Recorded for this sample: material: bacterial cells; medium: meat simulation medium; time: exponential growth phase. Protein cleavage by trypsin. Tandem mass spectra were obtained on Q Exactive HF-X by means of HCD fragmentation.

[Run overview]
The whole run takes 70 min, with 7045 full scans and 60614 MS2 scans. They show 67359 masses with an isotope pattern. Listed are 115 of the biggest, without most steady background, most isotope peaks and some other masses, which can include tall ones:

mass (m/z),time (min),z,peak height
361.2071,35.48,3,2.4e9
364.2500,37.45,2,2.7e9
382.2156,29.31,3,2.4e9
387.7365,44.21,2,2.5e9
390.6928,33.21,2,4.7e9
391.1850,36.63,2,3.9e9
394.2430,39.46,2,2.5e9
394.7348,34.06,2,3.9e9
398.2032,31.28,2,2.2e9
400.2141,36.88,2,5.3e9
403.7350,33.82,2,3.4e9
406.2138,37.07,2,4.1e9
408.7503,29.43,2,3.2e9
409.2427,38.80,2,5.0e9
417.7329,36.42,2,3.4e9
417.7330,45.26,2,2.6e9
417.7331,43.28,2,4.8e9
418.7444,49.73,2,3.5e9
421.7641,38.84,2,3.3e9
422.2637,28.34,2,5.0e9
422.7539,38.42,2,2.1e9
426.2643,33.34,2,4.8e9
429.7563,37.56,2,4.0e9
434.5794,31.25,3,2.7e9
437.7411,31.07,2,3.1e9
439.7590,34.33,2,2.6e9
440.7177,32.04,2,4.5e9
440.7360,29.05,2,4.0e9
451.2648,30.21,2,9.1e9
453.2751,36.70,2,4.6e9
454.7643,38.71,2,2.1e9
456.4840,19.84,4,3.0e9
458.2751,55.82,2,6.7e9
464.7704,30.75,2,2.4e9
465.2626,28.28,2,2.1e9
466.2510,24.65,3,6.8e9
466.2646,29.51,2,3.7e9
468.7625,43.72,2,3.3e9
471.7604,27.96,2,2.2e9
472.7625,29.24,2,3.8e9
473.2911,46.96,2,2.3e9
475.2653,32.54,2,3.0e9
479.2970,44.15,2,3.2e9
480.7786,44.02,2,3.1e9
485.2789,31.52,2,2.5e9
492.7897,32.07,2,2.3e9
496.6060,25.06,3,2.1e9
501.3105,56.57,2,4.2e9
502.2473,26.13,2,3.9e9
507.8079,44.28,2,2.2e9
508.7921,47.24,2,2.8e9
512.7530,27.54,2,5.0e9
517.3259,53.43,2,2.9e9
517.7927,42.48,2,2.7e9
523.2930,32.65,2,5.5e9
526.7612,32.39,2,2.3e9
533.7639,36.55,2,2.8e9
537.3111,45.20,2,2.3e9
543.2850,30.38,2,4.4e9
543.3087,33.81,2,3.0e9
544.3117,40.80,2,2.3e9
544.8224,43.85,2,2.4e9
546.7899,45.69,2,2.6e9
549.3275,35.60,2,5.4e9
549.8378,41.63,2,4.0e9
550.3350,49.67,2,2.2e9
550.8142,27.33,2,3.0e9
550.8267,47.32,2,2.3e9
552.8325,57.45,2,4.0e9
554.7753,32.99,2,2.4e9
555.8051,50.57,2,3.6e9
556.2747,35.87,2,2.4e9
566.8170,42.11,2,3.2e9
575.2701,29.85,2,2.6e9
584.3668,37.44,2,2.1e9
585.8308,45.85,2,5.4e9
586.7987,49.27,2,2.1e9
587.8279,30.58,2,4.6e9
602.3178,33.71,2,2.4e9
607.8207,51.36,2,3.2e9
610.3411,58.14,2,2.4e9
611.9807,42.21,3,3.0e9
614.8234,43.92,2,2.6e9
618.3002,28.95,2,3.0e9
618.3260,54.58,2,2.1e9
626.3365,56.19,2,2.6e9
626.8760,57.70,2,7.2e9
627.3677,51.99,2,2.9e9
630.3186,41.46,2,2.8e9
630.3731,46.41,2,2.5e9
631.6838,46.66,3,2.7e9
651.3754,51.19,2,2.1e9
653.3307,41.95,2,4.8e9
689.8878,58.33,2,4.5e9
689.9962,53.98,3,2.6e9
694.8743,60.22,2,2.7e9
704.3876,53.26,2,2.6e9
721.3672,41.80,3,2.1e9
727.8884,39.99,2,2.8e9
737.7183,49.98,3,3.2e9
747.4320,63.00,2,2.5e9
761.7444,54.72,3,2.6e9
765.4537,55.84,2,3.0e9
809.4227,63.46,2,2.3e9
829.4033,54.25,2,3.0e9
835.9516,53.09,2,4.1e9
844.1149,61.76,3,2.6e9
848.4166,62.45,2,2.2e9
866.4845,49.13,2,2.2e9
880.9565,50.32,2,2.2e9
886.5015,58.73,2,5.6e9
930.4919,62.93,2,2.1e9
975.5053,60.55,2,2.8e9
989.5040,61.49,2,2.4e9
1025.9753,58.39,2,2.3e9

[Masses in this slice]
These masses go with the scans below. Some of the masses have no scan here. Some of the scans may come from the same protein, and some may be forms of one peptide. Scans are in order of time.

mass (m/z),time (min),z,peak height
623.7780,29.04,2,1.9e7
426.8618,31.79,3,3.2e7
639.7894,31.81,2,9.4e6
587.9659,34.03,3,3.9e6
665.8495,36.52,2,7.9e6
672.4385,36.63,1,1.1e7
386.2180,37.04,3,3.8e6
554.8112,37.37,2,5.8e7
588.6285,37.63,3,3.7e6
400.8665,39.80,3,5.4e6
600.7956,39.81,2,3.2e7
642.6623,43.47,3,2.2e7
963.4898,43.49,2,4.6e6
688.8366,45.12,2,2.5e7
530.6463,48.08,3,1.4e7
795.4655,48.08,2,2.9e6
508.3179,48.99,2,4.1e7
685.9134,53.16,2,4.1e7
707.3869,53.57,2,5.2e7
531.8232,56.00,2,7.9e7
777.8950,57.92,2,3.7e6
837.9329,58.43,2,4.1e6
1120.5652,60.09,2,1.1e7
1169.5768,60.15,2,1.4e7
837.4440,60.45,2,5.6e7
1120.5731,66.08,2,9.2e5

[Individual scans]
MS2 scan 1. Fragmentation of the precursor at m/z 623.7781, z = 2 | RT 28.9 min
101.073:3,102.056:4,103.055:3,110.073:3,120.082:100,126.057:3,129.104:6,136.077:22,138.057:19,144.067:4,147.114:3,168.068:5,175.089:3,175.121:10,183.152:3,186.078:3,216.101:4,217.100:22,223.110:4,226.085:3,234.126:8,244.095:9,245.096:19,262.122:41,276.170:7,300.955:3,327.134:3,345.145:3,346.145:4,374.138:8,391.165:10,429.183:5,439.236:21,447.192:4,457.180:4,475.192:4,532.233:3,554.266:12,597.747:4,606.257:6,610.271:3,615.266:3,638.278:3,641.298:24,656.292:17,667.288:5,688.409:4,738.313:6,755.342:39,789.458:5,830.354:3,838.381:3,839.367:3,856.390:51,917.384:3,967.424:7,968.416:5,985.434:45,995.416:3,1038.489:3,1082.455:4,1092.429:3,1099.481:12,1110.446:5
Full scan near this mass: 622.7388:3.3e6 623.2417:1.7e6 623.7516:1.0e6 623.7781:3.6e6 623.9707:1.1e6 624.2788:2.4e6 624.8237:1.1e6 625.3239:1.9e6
Peak labels: y1 +R 175.121; y2 +T 276.170; y3 +Y 439.236; y4 +D 554.266; y5 +S 641.298; y6 +N 755.342; y7 +T 856.390; y8 +E 985.434; y9 +N 1099.481; b2 +FN 262.122; b3 +E 391.165; b5 +TN 606.257; y6-NH3 738.313; y7-H2O 838.381; y7-NH3 839.367; y8-H2O 967.424; y8-NH3 968.416; y9-NH3 1082.455; b2-NH3 245.096; b3-NH3 374.138; b4-NH3 475.192; a2 234.126; precursor-NH3²⁺ 615.266; int TN 216.101; int NE-H2O 226.085; int NE 244.095; int NET-H2O 327.134; int NET 345.145; Imm-E 102.056; Imm-F 120.082; Imm-Y 136.077
Peptide call: FNETNSDYTR (confidence 0.99)

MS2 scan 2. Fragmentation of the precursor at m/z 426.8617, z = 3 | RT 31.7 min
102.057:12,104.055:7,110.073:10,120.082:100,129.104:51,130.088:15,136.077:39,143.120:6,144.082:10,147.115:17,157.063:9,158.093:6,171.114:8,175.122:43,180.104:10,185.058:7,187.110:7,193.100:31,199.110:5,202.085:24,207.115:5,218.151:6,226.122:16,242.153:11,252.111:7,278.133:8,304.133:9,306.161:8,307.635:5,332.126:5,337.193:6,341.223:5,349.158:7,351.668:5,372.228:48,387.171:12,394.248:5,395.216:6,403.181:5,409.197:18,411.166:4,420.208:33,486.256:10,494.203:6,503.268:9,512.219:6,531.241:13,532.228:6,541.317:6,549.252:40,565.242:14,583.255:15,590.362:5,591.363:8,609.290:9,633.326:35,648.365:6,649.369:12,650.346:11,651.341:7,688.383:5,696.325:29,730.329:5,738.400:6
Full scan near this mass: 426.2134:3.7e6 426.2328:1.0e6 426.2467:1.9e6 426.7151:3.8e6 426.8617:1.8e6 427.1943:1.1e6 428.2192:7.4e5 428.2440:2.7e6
Peak labels: y1 +R 175.122; y2 +M 306.161; y3 +N 420.208; y4 +E 549.252; y5 +F 696.325; b4 411.166; b5 +T 512.219; b6 +A 583.255; b7 +F 730.329; y1-NH3 158.093; y3-NH3 403.181; y4-H2O 531.241; y4-NH3 532.228; b5-H2O 494.203; b6-H2O 565.242; Imm-E 102.057; Imm-M 104.055; Imm-H 110.073; Imm-F 120.082
Peptide call: GSHETAFENMR (confidence 0.99)

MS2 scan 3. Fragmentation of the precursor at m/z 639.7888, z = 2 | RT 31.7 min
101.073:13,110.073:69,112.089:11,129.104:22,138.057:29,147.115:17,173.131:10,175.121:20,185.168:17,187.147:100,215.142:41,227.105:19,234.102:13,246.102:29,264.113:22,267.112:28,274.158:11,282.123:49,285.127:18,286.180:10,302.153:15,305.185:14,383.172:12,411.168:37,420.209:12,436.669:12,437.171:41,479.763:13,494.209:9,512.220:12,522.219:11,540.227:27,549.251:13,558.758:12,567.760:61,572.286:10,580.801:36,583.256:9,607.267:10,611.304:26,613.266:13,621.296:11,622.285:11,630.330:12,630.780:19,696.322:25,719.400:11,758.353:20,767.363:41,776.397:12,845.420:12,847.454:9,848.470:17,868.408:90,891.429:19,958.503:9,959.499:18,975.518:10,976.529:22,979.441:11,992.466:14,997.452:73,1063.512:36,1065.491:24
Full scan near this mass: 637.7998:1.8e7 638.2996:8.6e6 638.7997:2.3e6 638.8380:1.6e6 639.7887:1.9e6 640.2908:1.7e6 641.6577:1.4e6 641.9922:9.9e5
Same neutral mass as scan 2, at another charge and at about the same time. Shared peaks include that scan's b4, b5, b6, y1, y3, y4 and y5.
Peak labels: y1 +R 175.121; y3 +NM 420.209; y4 +E 549.251; y5 +F 696.322; y6 +A 767.363; y7 +T 868.408; y8 +E 997.452; y9²⁺ +H 567.760; b3 +GSH 282.123; b4 +E 411.168; b5 +T 512.220; b6 +A 583.256; y8-H2O 979.441; y9-H2O²⁺ 558.758; b3-H2O 264.113; b5-H2O 494.209; a4 383.172; precursor-H2O²⁺ 630.780; Imm-H 110.073; Imm-R-NH3 112.089
Peptide call: GSHETAFENMR (confidence 0.99)

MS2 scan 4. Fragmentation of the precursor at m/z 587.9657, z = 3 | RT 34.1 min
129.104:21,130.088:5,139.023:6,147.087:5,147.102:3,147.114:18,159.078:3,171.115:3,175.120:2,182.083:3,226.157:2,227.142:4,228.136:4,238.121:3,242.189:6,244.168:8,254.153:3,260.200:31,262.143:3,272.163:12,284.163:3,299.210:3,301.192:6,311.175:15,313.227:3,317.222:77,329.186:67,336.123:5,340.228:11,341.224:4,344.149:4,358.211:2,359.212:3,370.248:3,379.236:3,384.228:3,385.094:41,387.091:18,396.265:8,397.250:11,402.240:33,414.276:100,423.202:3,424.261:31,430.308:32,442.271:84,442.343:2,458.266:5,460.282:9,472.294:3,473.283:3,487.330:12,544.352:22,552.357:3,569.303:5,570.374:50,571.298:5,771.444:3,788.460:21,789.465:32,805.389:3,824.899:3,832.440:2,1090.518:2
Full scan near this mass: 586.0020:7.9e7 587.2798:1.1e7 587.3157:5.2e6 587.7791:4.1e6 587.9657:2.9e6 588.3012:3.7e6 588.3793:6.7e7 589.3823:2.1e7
Peak labels: y1 +K 147.114; y2 +D 262.143; y4 +PV 458.266; y7 +SEM 805.389; y10 +GEV 1090.518; y15²⁺ 824.899; b2 +IN 228.136; y1-H2O 129.104; y1-NH3 130.088; y5-H2O 571.298
Peptide call: INGHHIGEVSEMPVDK (confidence 0.85)

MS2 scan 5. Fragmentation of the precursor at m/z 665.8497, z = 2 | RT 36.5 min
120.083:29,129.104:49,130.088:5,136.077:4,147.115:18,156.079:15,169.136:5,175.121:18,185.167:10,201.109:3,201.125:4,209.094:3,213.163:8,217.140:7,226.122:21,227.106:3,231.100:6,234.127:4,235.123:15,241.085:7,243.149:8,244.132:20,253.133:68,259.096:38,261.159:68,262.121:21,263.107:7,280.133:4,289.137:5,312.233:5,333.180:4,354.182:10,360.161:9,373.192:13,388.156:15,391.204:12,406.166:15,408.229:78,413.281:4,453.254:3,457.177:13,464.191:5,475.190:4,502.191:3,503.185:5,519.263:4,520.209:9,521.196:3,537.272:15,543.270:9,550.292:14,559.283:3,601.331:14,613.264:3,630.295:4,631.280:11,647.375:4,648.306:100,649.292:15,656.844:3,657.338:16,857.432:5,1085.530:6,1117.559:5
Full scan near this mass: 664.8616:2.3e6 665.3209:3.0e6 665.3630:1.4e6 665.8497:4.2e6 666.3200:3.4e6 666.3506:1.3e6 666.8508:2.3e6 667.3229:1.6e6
Peak labels: y1 +R 175.121; b9 1085.530; b9²⁺ 543.270; precursor-H2O²⁺ 656.844; precursor-NH3²⁺ 657.338; Imm-Y 136.077
Peptide call: RYVESLSSYAR (confidence 0.60)

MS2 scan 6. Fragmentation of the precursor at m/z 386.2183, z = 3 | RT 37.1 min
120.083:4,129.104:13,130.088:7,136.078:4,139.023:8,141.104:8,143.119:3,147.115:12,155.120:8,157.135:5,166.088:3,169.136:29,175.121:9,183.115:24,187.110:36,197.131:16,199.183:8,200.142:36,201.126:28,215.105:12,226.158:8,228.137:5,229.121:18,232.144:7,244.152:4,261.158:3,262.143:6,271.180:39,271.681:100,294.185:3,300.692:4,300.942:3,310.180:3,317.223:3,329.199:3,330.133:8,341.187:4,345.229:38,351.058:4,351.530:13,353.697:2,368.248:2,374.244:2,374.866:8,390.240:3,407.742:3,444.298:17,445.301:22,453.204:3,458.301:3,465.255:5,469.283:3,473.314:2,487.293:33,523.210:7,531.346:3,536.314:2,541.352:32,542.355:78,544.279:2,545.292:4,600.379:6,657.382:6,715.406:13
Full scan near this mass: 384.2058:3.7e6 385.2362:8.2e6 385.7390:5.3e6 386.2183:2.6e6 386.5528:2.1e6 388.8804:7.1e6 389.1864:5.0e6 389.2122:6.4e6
Peak labels: y1 +K 147.115; y2 +D 262.143; y3 +K 390.240; y4 +P 487.293; y4²⁺ 244.152; y5 +I 600.379; y5²⁺ 300.692; y6 +D 715.406; y7²⁺ +V 407.742; y8²⁺ +D 465.255; b2 +NI 228.137; y1-H2O 129.104; y1-NH3 130.088; y3-NH3²⁺ 187.110; y4-H2O 469.283; a2 200.142; int DVD 330.133; int PKD 341.187
Peptide call: NIDVDIPKDK (confidence 0.99)

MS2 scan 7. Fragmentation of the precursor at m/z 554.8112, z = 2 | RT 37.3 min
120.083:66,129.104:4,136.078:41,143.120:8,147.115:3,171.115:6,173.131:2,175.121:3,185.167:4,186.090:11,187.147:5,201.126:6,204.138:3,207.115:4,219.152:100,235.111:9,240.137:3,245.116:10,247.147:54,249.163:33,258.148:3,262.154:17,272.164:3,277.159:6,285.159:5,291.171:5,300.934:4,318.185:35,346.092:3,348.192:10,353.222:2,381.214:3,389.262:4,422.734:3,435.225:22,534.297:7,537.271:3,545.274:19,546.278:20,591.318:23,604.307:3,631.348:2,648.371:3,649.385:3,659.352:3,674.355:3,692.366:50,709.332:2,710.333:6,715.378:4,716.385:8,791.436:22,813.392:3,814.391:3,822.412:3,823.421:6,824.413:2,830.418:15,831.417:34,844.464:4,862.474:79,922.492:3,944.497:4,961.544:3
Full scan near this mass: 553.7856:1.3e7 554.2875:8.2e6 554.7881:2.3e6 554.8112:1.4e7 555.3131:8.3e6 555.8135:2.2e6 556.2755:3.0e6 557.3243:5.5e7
Peak labels: y1 +K 147.115; y2 +G 204.138; y3 +S 291.171; y4 +G 348.192; y5 +S 435.225; y6 +V 534.297; y7 +G 591.318; y8 +T 692.366; y9 +V 791.436; y10 +A 862.474; y11 +V 961.544; b2 +FV 247.147; b3 +A 318.185; y1-H2O 129.104; y8-H2O 674.355; y10-H2O 844.464; y10-H2O²⁺ 422.734; b11-H2O 944.497; a2 219.152; int VA-CO 143.120; int VA 171.115; int VT-CO 173.131; int VT 201.126; int VTG-H2O 240.137; int VTG 258.148; int AVT 272.164; Imm-F 120.083
Peptide call: FVAVTGVSGSGK (confidence 0.99)

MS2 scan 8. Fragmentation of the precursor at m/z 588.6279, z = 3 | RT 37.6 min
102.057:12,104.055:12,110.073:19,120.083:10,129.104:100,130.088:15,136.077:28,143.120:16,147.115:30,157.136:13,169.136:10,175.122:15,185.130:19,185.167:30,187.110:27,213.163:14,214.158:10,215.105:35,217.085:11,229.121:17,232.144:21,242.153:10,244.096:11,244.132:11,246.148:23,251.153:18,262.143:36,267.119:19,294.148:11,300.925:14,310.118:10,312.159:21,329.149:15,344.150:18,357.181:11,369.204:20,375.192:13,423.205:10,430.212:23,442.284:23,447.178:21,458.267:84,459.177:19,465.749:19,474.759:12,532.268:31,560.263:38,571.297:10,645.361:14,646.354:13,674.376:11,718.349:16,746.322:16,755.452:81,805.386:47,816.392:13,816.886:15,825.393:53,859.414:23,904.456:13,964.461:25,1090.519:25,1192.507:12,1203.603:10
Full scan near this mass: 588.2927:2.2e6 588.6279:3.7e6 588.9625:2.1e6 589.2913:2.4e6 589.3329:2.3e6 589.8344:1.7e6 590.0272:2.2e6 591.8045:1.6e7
Peak labels: y1 +K 147.115; y2 +D 262.143; y4 +PV 458.267; y6 +EM 718.349; y7 +S 805.386; y8 +V 904.456; y10 +GE 1090.519; y11 +I 1203.603; y15²⁺ 825.393; b2 +IN(deam) 229.121; b4 +GH 423.205; b5 +H 560.263; b8 +IGE 859.414; b8²⁺ 430.212; y1-H2O 129.104; y1-NH3 130.088; y2-H2O 244.132; y5-H2O 571.297; y15-H2O²⁺ 816.392; y15-NH3²⁺ 816.886; b7-NH3²⁺ 357.181; a5 532.268; int N(deam)GH 310.118; int PVD 312.159; int N(deam)GHH 447.178; Imm-E 102.057; Imm-M 104.055; Imm-H 110.073
Peptide call: IN(deam)GHHIGEVSEMPVDK via the M+1 peak (confidence 0.90)

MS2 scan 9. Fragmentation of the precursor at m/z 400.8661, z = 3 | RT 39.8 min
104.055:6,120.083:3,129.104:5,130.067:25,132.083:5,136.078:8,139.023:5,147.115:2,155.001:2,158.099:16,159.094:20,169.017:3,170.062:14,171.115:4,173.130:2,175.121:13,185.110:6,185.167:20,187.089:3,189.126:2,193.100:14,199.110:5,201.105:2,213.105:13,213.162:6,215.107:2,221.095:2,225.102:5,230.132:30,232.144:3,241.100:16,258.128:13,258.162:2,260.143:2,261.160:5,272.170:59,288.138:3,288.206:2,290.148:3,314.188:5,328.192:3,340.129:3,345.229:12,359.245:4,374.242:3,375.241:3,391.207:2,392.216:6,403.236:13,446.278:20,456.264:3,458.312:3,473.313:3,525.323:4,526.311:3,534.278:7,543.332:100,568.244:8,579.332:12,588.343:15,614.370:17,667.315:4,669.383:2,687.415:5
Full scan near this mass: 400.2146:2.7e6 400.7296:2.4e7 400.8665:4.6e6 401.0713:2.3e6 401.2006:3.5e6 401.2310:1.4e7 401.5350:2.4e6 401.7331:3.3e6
Peak labels: y1 +R 175.121; y2 +D 290.148; y3 +I 403.236; y4 +M 534.278; b2 +SH 225.102; b3 +D 340.129; b5 +ID 568.244; b6 +V 667.315; Imm-M 104.055
Peptide call: SHDIDVMIDR (confidence 0.90)
Another precursor seems to contribute: LVDVLNK/2 at m/z 400.75, with y1 147.115; b2 213.162; y2 261.160; b3 328.192; y3 374.242; y4 473.313; y5 588.343; y6 687.415

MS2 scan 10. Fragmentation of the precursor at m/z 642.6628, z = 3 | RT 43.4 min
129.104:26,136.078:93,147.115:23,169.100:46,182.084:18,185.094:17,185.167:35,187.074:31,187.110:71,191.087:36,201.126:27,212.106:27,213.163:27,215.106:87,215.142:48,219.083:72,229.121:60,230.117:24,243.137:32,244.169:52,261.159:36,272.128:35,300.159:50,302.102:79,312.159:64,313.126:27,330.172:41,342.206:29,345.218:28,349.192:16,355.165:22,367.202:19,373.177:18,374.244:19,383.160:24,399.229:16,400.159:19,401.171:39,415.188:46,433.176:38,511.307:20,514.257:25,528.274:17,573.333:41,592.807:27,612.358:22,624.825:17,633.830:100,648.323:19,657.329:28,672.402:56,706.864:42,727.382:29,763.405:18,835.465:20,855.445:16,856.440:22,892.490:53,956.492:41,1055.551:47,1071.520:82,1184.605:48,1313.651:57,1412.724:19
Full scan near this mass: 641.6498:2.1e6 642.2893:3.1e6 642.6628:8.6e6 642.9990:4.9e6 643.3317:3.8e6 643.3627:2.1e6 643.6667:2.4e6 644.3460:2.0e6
Peak labels: y1 +K 147.115; y2 +N 261.159; y3 +L 374.244; y4 +H 511.307; y5 +T 612.358; y6 +D 727.382; y8 +TQ 956.492; y10 +ID 1184.605; y10²⁺ 592.807; y11 +E 1313.651; y11²⁺ 657.329; y12 +V 1412.724; y12²⁺ 706.864; y13²⁺ +I 763.405; y15²⁺ +GE 856.440; b2 +VD 215.106; b3 +G 272.128; b4 +E 401.171; b5 +I 514.257; y1-H2O 129.104; y11-H2O²⁺ 648.323; b4-H2O 383.160; a2 187.110; a4 373.177; int GEI 300.159; int DGE 302.102; int IDT-H2O 312.159; int IDT 330.172; int EIV 342.206; int GEIV 399.229; int DGEI 415.188
Peptide call: VDGEIVEIDTQDTHLNK (confidence 0.99)

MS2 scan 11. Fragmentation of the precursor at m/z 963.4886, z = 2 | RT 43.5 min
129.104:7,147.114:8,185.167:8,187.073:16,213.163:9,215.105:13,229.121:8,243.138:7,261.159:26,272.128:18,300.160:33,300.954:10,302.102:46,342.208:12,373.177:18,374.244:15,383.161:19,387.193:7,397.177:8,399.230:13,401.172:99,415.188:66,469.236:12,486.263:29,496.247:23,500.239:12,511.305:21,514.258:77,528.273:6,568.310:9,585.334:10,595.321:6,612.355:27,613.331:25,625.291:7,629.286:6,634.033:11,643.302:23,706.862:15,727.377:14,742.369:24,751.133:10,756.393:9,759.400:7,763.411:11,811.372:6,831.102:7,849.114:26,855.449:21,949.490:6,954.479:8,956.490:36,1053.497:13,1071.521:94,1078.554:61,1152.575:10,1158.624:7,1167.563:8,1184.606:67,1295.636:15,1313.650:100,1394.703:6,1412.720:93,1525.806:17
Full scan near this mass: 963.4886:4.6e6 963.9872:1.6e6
Same neutral mass as scan 10, at another charge and at about the same time. Recurring here: that scan's y5, y6, y8, y10, y11, y12, y12²⁺ and y13²⁺.
Peak labels: y1 +K 147.114; y2 +N 261.159; y3 +L 374.244; y4 +H 511.305; y5 +T 612.355; y6 +D 727.377; y8 +TQ 956.490; y10 +ID 1184.606; y11 +E 1313.650; y12 +V 1412.720; y12²⁺ 706.862; y13 +I 1525.806; y13²⁺ 763.411; b2 +VD 215.105; b3 +G 272.128; b4 +E 401.172; b5 +I 514.258; b6 +V 613.331; b7 +E 742.369; b8 +I 855.449; y1-H2O 129.104; y5-NH3 595.321; y9-H2O 1053.497; y11-H2O 1295.636; y12-H2O 1394.703; b4-H2O 383.161; b5-H2O 496.247; a4 373.177; a5 486.263; a6 585.334; precursor-H2O²⁺ 954.479; int IV-CO 185.167; int GE 187.073; int IV 213.163; int VE 229.121; int EI 243.138; int GEI 300.160; int DGE 302.102; int EIV 342.208; int GEIV 399.230; int DGEI 415.188
Peptide call: VDGEIVEIDTQDTHLNK (confidence 0.99)

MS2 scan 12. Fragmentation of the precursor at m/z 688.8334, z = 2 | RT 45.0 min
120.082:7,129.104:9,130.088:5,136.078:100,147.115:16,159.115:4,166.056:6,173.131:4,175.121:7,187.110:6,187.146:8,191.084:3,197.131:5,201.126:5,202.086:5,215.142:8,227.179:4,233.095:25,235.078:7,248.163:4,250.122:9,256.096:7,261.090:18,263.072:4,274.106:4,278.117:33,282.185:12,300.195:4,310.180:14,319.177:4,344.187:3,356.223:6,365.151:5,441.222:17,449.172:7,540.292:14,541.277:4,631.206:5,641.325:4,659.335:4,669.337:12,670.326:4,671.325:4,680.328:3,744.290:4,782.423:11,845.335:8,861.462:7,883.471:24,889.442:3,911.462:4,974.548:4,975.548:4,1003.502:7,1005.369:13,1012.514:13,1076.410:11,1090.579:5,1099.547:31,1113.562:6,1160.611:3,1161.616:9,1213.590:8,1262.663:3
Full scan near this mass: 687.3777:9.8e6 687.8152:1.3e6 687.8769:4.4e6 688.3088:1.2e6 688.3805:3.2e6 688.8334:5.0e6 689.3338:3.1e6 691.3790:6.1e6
Peak labels: y1 +K 147.115; y2 +Y 310.180; y3 +M 441.222; y4 +V 540.292; y5 +E 669.337; y6 +L 782.423; y7 +T 883.471; y8 +E 1012.514; y9 +S 1099.547; y10 +N 1213.590; b2 +YN 278.117; b3 +S 365.151; y1-H2O 129.104; y1-NH3 130.088; y9-H2O²⁺ 541.277; b2-NH3 261.090; a2 250.122; int TL-CO 187.146; int TL-H2O 197.131; int NS 202.086; int TL 215.142; int ETL 344.187; Imm-Y 136.078
Peptide call: YNSETLEVMYK (confidence 0.99)

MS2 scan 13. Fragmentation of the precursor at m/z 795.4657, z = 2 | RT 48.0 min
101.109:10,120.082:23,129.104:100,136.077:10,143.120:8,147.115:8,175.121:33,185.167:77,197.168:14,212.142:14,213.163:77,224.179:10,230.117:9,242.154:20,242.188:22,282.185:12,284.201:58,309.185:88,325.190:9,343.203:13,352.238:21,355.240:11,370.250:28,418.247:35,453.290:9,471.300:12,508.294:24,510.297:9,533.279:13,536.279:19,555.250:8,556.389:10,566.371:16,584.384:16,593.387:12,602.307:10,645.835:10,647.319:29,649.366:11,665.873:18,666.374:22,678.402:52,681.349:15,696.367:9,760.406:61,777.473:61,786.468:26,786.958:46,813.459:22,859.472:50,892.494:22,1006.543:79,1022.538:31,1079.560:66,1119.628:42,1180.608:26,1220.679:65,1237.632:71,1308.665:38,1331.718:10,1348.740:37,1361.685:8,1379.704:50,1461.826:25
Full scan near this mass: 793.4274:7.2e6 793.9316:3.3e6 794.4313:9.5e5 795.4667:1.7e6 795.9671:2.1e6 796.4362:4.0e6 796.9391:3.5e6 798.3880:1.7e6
Peak labels: y1 +R 175.121; y4 +GYI 508.294; y6 +GL 678.402; y7 +V 777.473; y8 +D 892.494; y9 +N 1006.543; y10 +I 1119.628; y11 +T 1220.679; y12 +Q 1348.740; y13 +L 1461.826; b2 +KL 242.188; b3 +Q 370.250; b4 +T 471.300; b5 +I 584.384; b7 +ND 813.459; y12-NH3 1331.718; y12-H2O²⁺ 665.873; b2-H2O 224.179; b3-H2O 352.238; b4-H2O 453.290; b5-H2O 566.371; a1 101.109; a5 556.389; precursor-NH3²⁺ 786.958; int LQT-H2O 325.190; int LQT 343.203; Imm-Y 136.077; y12-H2O²⁺ isotope 666.374
Peptide call: KLQTINDVGLGYIR (confidence 0.99)
Another precursor seems to contribute: IVAAGTGYVLNDGSVR/2 at m/z 796.43, with b2 213.163; b3 284.201; b4 355.240; y4 418.247; y5 533.279; y6 647.319; y7 760.406; y8 859.472; y9 1022.538; y10 1079.560; y11 1180.608; y12 1237.632; y13 1308.665; y14 1379.704

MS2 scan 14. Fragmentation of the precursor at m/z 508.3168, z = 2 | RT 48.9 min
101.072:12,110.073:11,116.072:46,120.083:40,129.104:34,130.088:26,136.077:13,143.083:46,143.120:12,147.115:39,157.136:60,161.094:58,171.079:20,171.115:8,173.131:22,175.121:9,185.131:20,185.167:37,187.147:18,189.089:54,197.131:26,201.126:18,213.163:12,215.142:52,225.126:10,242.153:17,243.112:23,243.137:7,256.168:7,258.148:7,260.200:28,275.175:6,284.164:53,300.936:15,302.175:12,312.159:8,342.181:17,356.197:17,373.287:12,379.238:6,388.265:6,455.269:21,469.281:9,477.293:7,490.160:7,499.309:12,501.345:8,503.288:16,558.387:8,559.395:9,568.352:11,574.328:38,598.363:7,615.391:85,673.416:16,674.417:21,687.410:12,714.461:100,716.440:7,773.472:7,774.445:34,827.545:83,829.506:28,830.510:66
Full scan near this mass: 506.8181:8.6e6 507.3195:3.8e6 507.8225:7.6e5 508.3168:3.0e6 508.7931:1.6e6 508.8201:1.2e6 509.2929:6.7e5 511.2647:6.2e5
Peak labels: y1 +K 147.115; y2 +L 260.200; y3 +I 373.287; y4 +Q 501.345; y5 +N 615.391; y6 +V 714.461; y7 +L 827.545; b2 +ST 189.089; b3 +L 302.175; y1-H2O 129.104; y1-NH3 130.088; y5-NH3 598.363; b2-H2O 171.079; b3-H2O 284.164; a2 161.094; precursor-H2O²⁺ 499.309; int VNQ 342.181; int NQI 356.197; int LVNQ 455.269; int NQIL 469.281; Imm-Q 101.072
Peptide call: STLVNQILK (confidence 0.99)

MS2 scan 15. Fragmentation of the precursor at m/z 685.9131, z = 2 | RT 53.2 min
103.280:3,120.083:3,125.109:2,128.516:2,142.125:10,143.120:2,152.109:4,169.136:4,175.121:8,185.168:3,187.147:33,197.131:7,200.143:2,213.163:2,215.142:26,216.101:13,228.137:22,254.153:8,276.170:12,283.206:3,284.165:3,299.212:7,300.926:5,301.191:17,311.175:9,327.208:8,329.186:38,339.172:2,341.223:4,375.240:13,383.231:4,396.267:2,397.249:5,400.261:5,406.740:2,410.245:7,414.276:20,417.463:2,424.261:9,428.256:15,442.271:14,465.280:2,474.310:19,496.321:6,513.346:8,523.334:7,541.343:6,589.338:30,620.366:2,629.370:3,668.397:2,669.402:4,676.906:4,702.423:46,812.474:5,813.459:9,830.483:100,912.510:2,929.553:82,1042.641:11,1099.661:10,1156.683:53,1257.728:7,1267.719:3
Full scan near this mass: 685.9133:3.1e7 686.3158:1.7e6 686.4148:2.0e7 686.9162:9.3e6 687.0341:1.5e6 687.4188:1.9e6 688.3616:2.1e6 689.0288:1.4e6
Peak labels: y1 +R 175.121; y2 +T 276.170; y3 +V 375.240; y4 +V 474.310; y5 +D 589.338; y6 +L 702.423; y7 +Q 830.483; y8 +V 929.553; y8²⁺ 465.280; y9 +L 1042.641; y10 +G 1099.661; y11 +G 1156.683; y12 +T 1257.728; y12²⁺ 629.370; b2 +LT 215.142; b4 +GG 329.186; b5 +L 442.271; b6 +V 541.343; b7 +Q 669.402; y7-H2O 812.474; y7-NH3 813.459; y7-H2O²⁺ 406.740; y12-H2O²⁺ 620.366; b2-H2O 197.131; b3-H2O 254.153; b4-H2O 311.175; b5-H2O 424.261; b6-H2O 523.334; a2 187.147; a4 301.191; a5 414.276; a6 513.346; precursor-H2O²⁺ 676.906; int LV-CO 185.168; int VQ-CO 200.143; int LV 213.163; int TGG 216.101; int VQ 228.137; int GGLV 327.208; int LVQ 341.223
Peptide call: LTGGLVQLDVVTR (confidence 0.99)

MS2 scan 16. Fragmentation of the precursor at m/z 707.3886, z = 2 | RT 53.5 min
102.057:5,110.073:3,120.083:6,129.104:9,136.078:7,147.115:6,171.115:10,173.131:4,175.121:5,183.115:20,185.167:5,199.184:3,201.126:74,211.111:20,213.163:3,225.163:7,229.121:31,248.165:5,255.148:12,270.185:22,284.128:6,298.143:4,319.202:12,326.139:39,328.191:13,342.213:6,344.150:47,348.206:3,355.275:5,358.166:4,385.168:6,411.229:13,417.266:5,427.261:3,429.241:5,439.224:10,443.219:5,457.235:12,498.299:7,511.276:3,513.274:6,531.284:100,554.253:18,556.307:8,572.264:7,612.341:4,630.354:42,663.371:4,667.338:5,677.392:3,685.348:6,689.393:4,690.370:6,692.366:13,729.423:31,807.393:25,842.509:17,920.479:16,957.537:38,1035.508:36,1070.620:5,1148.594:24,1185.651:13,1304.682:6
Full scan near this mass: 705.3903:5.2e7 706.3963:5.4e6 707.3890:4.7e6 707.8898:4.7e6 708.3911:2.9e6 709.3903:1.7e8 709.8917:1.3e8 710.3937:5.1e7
Peak labels: y1 +K 147.115; y2 +T 248.165; y3 +A 319.202; y5 +PD 531.284; y6 +V 630.354; y7 +V 729.423; y8 +L 842.509; y9 +D 957.537; y10 +I 1070.620; y11 +D 1185.651; b2 +EV 229.121; b3 +D 344.150; b4 +I 457.235; b5 +D 572.264; b6 +L 685.348; y1-H2O 129.104; y5-H2O 513.274; y6-H2O 612.341; b2-H2O 211.111; b3-H2O 326.139; b4-H2O 439.224; b5-H2O 554.253; b6-H2O 667.338; b11-H2O 1148.594; a1 102.057; a2 201.126; a4 429.241; int LV-CO 185.167; int LV 213.163; int PDA 284.128; int VDI 328.191; int VVPD 411.229; int DLVV 427.261; int VDID 443.219
Peptide call: EVDIDLVVPDATK (confidence 0.99)

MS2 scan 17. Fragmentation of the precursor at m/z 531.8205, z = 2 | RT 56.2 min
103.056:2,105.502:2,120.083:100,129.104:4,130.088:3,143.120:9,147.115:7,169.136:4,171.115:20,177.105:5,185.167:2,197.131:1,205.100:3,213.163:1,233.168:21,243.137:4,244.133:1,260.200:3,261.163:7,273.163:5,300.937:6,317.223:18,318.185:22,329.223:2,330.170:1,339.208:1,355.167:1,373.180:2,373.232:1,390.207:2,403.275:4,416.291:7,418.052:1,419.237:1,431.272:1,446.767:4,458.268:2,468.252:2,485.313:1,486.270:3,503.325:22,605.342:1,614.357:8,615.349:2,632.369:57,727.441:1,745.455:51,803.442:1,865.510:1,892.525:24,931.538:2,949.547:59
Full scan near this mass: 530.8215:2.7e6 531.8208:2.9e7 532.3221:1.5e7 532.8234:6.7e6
Peak labels: y1 +K 147.115; y2 +L 260.200; y3 +G 317.223; y4 +V 416.291; y5 +S 503.325; y6 +E 632.369; y7 +L 745.455; y7²⁺ 373.232; y8 +F 892.525; y8²⁺ 446.767; y9 +G 949.547; b2 +LG 171.115; b3 +F 318.185; b4 +L 431.272; b8 803.442; y1-H2O 129.104; y1-NH3 130.088; y5-H2O 485.313; y6-H2O 614.357; y6-NH3 615.349; y7-H2O 727.441; y9-H2O 931.538; a2 143.120; a4 403.275; int GF-CO 177.105; int GF 205.100; int FL-CO 233.168; int LE 243.137; int SVG 244.133; int FL 261.163; int LES 330.170; int FLE 390.207; Imm-F 120.083
Peptide call: LGFLESVGLK (confidence 0.99)

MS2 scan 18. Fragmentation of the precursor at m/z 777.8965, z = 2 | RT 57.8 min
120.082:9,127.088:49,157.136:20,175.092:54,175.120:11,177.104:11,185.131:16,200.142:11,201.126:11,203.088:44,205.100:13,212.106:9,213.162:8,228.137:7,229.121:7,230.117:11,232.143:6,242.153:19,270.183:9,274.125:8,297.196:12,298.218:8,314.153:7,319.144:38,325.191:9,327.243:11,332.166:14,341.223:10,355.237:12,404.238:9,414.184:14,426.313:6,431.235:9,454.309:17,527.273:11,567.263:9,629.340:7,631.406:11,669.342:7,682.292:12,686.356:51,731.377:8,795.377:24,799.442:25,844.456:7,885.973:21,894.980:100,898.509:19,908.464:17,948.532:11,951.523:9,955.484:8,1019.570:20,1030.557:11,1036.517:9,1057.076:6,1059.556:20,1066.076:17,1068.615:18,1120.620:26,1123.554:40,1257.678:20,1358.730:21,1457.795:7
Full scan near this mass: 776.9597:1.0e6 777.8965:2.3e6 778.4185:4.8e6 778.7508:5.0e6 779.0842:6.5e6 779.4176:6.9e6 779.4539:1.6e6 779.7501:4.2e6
Peak labels: y1 +R 175.120; y5 567.263; y6 +D 682.292; y7 +L 795.377; y8 +I 908.464; y9 +Q 1036.517; y10 +S 1123.554; b2 +GF 205.100; b3 +N 319.144; y7-CH4SO 731.377; y10-CH4SO 1059.556; a2 177.104; Imm-F 120.082
Peptide call: GFNISQILDM(ox)SASR (confidence 0.99)

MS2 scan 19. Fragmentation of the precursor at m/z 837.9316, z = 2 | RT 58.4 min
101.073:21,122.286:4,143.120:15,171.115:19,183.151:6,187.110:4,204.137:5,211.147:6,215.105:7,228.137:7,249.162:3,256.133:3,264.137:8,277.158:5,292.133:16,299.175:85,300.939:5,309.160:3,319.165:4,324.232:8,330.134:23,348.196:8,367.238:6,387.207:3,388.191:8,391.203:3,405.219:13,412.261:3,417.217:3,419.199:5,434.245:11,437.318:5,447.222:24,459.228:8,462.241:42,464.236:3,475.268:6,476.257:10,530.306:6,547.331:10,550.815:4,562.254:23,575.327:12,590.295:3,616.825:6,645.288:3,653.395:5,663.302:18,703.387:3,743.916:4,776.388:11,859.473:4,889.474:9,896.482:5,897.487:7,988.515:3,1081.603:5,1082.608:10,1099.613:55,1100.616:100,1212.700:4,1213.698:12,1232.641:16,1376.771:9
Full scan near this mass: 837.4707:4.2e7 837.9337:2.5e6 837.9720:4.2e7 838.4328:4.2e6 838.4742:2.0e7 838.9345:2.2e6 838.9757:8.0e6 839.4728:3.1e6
Peak labels: y4 475.268; y5 +N(deam) 590.295; y6 +I 703.387; y8 +GV 859.473; y9 +E 988.515; y11 +PF 1232.641; y11²⁺ 616.825; b2 +DV 215.105; b3 +D 330.134; a2 187.110
Peptide call: DVDIPFEGVIN(deam)NVSR (confidence 0.40); else DVDIPFEGVLN(deam)NVSR (confidence 0.40); else DVDIPFEGVINN(deam)VSR (confidence 0.10)

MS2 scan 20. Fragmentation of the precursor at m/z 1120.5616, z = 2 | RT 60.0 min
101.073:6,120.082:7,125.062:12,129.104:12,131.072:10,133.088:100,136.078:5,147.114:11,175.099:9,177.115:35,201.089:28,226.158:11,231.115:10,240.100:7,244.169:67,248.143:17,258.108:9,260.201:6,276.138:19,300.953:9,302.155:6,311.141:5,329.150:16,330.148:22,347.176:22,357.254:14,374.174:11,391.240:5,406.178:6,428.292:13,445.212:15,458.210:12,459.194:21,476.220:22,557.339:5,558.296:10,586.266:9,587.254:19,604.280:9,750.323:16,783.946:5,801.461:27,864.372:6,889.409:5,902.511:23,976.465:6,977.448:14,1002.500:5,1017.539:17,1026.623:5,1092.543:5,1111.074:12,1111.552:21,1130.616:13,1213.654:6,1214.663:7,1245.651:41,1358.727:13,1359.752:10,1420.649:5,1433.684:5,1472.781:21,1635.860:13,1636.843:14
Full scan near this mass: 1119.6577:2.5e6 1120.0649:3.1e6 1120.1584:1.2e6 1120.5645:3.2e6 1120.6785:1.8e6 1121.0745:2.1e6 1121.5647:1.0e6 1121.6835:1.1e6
Peak labels: y1 +K 147.114; y2 +P 244.169; y3 +L 357.254; y4 +A 428.292; y5 +E 557.339; y7 +PF 801.461; y8 +T 902.511; y9 +D 1017.539; y10 +L 1130.616; y11 +D 1245.651; y12 +I 1358.727; y13 +N 1472.781; y14 +Y 1635.860; b2 +QF 276.138; b3 +A 347.176; b4 +E 476.220; b5 +Q 604.280; y1-H2O 129.104; y2-H2O 226.158; b3-NH3 330.148; b4-H2O 458.210; b4-NH3 459.194; b5-H2O 586.266; b5-NH3 587.254; b6-NH3 750.323; b8-H2O 976.465; b8-NH3 977.448; b12-H2O 1420.649; a1 101.073; a2 248.143; precursor-NH3²⁺ 1111.552; int AE 201.089; int AEQ-H2O 311.141; int AEQ 329.150; int PFE 374.174; int QYN 406.178; int PFEA 445.212; int PFEAL 558.296; Imm-F 120.082; Imm-Y 136.078
Peptide call: QFAEQYNIDLDTPFEALPK via the M+1 peak (confidence 0.99)

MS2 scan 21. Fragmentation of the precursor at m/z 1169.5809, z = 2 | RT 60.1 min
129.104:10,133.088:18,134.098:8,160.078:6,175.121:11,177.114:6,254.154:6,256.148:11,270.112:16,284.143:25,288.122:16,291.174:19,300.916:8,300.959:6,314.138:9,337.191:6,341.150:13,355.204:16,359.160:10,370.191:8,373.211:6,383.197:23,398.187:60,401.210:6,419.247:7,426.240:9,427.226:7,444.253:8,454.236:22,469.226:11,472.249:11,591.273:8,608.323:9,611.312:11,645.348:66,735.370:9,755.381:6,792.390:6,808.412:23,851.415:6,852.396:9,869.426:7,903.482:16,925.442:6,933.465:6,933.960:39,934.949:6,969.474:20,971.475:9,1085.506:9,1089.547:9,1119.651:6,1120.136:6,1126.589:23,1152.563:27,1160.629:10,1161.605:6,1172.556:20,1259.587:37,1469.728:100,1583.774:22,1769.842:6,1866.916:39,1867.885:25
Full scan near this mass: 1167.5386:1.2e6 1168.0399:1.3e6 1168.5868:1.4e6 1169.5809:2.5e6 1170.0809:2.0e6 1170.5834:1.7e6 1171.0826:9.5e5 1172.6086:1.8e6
Peak labels: y1 +R 175.121; y3 +ML 419.247; y5 +PE 645.348; y6 +Y 808.412; y7 +Y 971.475; y9 +SN 1172.556; y10 +S 1259.587; y12 +PI 1469.728; y12²⁺ 735.370; y13 +N 1583.774; y13²⁺ 792.390; y14 +W 1769.842; y15 +P 1866.916; y15²⁺ 933.960; y16²⁺ +A 969.474; b3 +EGT 288.122; b4 +I 401.210; b5 +A 472.249; b7 +PW 755.381; b8 +N 869.426; y15-NH3²⁺ 925.442; b3-H2O 270.112; b4-H2O 383.197; b5-H2O 454.236; b8-H2O 851.415; b8-NH3 852.396; a4 373.211; a5 444.253; int PW-CO 256.148; int PW 284.143; int PWN 398.187; int APWN 469.226; int PWNPI 608.323
Peptide call: EGTIAPWNPISSNYYPEMLR (confidence 0.99)

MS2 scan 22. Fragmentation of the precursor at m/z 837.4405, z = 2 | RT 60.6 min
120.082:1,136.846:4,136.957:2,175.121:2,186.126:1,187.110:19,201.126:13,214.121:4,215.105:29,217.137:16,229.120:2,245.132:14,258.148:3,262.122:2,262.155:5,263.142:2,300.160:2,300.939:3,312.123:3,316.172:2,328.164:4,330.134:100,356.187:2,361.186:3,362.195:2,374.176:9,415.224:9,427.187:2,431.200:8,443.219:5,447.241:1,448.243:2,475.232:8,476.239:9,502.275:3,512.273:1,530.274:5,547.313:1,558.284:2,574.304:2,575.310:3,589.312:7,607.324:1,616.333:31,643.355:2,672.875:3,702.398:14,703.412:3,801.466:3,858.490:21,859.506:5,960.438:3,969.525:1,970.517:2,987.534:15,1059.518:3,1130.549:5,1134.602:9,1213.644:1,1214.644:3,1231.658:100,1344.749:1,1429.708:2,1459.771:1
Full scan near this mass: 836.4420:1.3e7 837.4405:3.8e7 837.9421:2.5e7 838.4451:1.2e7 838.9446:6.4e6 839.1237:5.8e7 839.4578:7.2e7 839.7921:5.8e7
Peak labels: y1 +R 175.121; y2 +S 262.155; y5 +NNV 589.312; y6 +I 702.398; y7 +V 801.466; y8 +G 858.490; y9 +E 987.534; y10 +F 1134.602; y11 +P 1231.658; y11²⁺ 616.333; y12 +I 1344.749; y12²⁺ 672.875; y13 +D 1459.771; b2 +DV 215.105; b3 +D 330.134; b4 +I 443.219; y9-H2O 969.525; y11-H2O 1213.644; y11-H2O²⁺ 607.324; b3-H2O 312.123; a2 187.110; a4 415.224; int NV-CO 186.126; int DI-CO 201.126; int NV 214.121; int PF-CO 217.137; int DI 229.120; int PF 245.132; int NNV 328.164; int PFE 374.176; int PFEGVI 643.355; Imm-F 120.082
Peptide call: DVDIPFEGVINNVSR (confidence 0.50); else DVDIPFEGVLNNVSR (confidence 0.50)
Another precursor seems to contribute: MLADIAVTDFDTFSK/2 at m/z 837.42, with b3 316.172; b4 431.200; y8 960.438; y9 1059.518; y10 1130.549; y13 1429.708

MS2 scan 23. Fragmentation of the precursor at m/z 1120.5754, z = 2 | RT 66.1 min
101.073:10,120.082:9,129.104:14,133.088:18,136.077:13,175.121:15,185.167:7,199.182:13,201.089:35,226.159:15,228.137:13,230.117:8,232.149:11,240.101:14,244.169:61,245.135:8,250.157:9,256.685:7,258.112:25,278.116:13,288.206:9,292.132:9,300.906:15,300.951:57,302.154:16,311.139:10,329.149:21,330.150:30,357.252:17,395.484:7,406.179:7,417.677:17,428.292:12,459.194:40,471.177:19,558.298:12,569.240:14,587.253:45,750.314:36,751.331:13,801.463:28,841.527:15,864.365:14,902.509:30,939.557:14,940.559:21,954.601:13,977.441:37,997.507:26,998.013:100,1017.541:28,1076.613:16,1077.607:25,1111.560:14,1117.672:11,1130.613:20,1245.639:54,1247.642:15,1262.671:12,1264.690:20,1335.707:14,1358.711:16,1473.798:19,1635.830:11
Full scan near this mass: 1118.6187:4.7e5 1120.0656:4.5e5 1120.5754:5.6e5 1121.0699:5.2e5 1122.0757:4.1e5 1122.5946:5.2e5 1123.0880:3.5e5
Peak labels: y2 +PK 244.169; y3 +L 357.252; y4 +A 428.292; y7 +PFE 801.463; y8 +T 902.509; y9 +D 1017.541; y10 +L 1130.613; y11 +D 1245.639; y12 +I 1358.711; y14 +YN 1635.830; y1-H2O 129.104; y2-H2O 226.159; b3-NH3 330.150; b4-NH3 459.194; b5-NH3 587.253; b6-NH3 750.314; b7-NH3 864.365; b8-NH3 977.441; a1 101.073; precursor-NH3²⁺ 1111.560; int AEQ-H2O 311.139; int AEQ 329.149; int QYN 406.179; int PFEAL 558.298; Imm-F 120.082; Imm-Y 136.077
Peptide call: QFAEQYNIDLDTPFEALPK via the M+1 peak (confidence 0.85)

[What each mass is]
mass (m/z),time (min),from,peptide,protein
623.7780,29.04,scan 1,FNETNSDYTR,uvrA
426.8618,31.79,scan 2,GSHETAFENMR,uvrA
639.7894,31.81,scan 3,GSHETAFENMR,uvrA
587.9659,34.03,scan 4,INGHHIGEVSEMPVDK,uvrA
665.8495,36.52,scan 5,RYVESLSSYAR (uncertain),"uvrA, if the peptide is right"
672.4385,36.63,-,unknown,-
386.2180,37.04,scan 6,NIDVDIPKDK,uvrA
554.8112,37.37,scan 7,FVAVTGVSGSGK,uvrA
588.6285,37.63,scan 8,IN(deam)GHHIGEVSEMPVDK via the M+1 peak,uvrA
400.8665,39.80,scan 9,SHDIDVMIDR,uvrA
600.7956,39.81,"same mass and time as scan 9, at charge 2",SHDIDVMIDR,uvrA
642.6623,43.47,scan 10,VDGEIVEIDTQDTHLNK,a variant or close relative of uvrA
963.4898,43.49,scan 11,VDGEIVEIDTQDTHLNK,a variant or close relative of uvrA
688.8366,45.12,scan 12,YNSETLEVMYK,uvrA
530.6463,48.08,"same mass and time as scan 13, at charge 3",KLQTINDVGLGYIR,uvrA
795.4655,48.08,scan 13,KLQTINDVGLGYIR,uvrA
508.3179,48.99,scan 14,STLVNQILK,uvrA
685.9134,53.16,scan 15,LTGGLVQLDVVTR,uvrA
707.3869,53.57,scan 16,EVDIDLVVPDATK,uvrA
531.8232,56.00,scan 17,LGFLESVGLK,uvrA
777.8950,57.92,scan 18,GFNISQILDM(ox)SASR,uvrA
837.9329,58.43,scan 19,DVDIPFEGVIN(deam)NVSR (site uncertain),uvrA
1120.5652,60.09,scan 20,QFAEQYNIDLDTPFEALPK via the M+1 peak,uvrA
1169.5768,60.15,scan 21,EGTIAPWNPISSNYYPEMLR,uvrA
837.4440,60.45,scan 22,DVDIPFEGVINNVSR (I or L uncertain),uvrA
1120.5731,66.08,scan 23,QFAEQYNIDLDTPFEALPK via the M+1 peak,uvrA

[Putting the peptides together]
- Scans 1, 2, 3, 4, 6, 7, 8, 9, 10, 11, 12, 13, 14, 15, 16, 17, 18, 19, 20, 21, 22 and 23: 17 peptides of UvrABC system protein A (uvrA, A0A9Q3SZ75) or of its close relatives. Scan 5 may belong here too.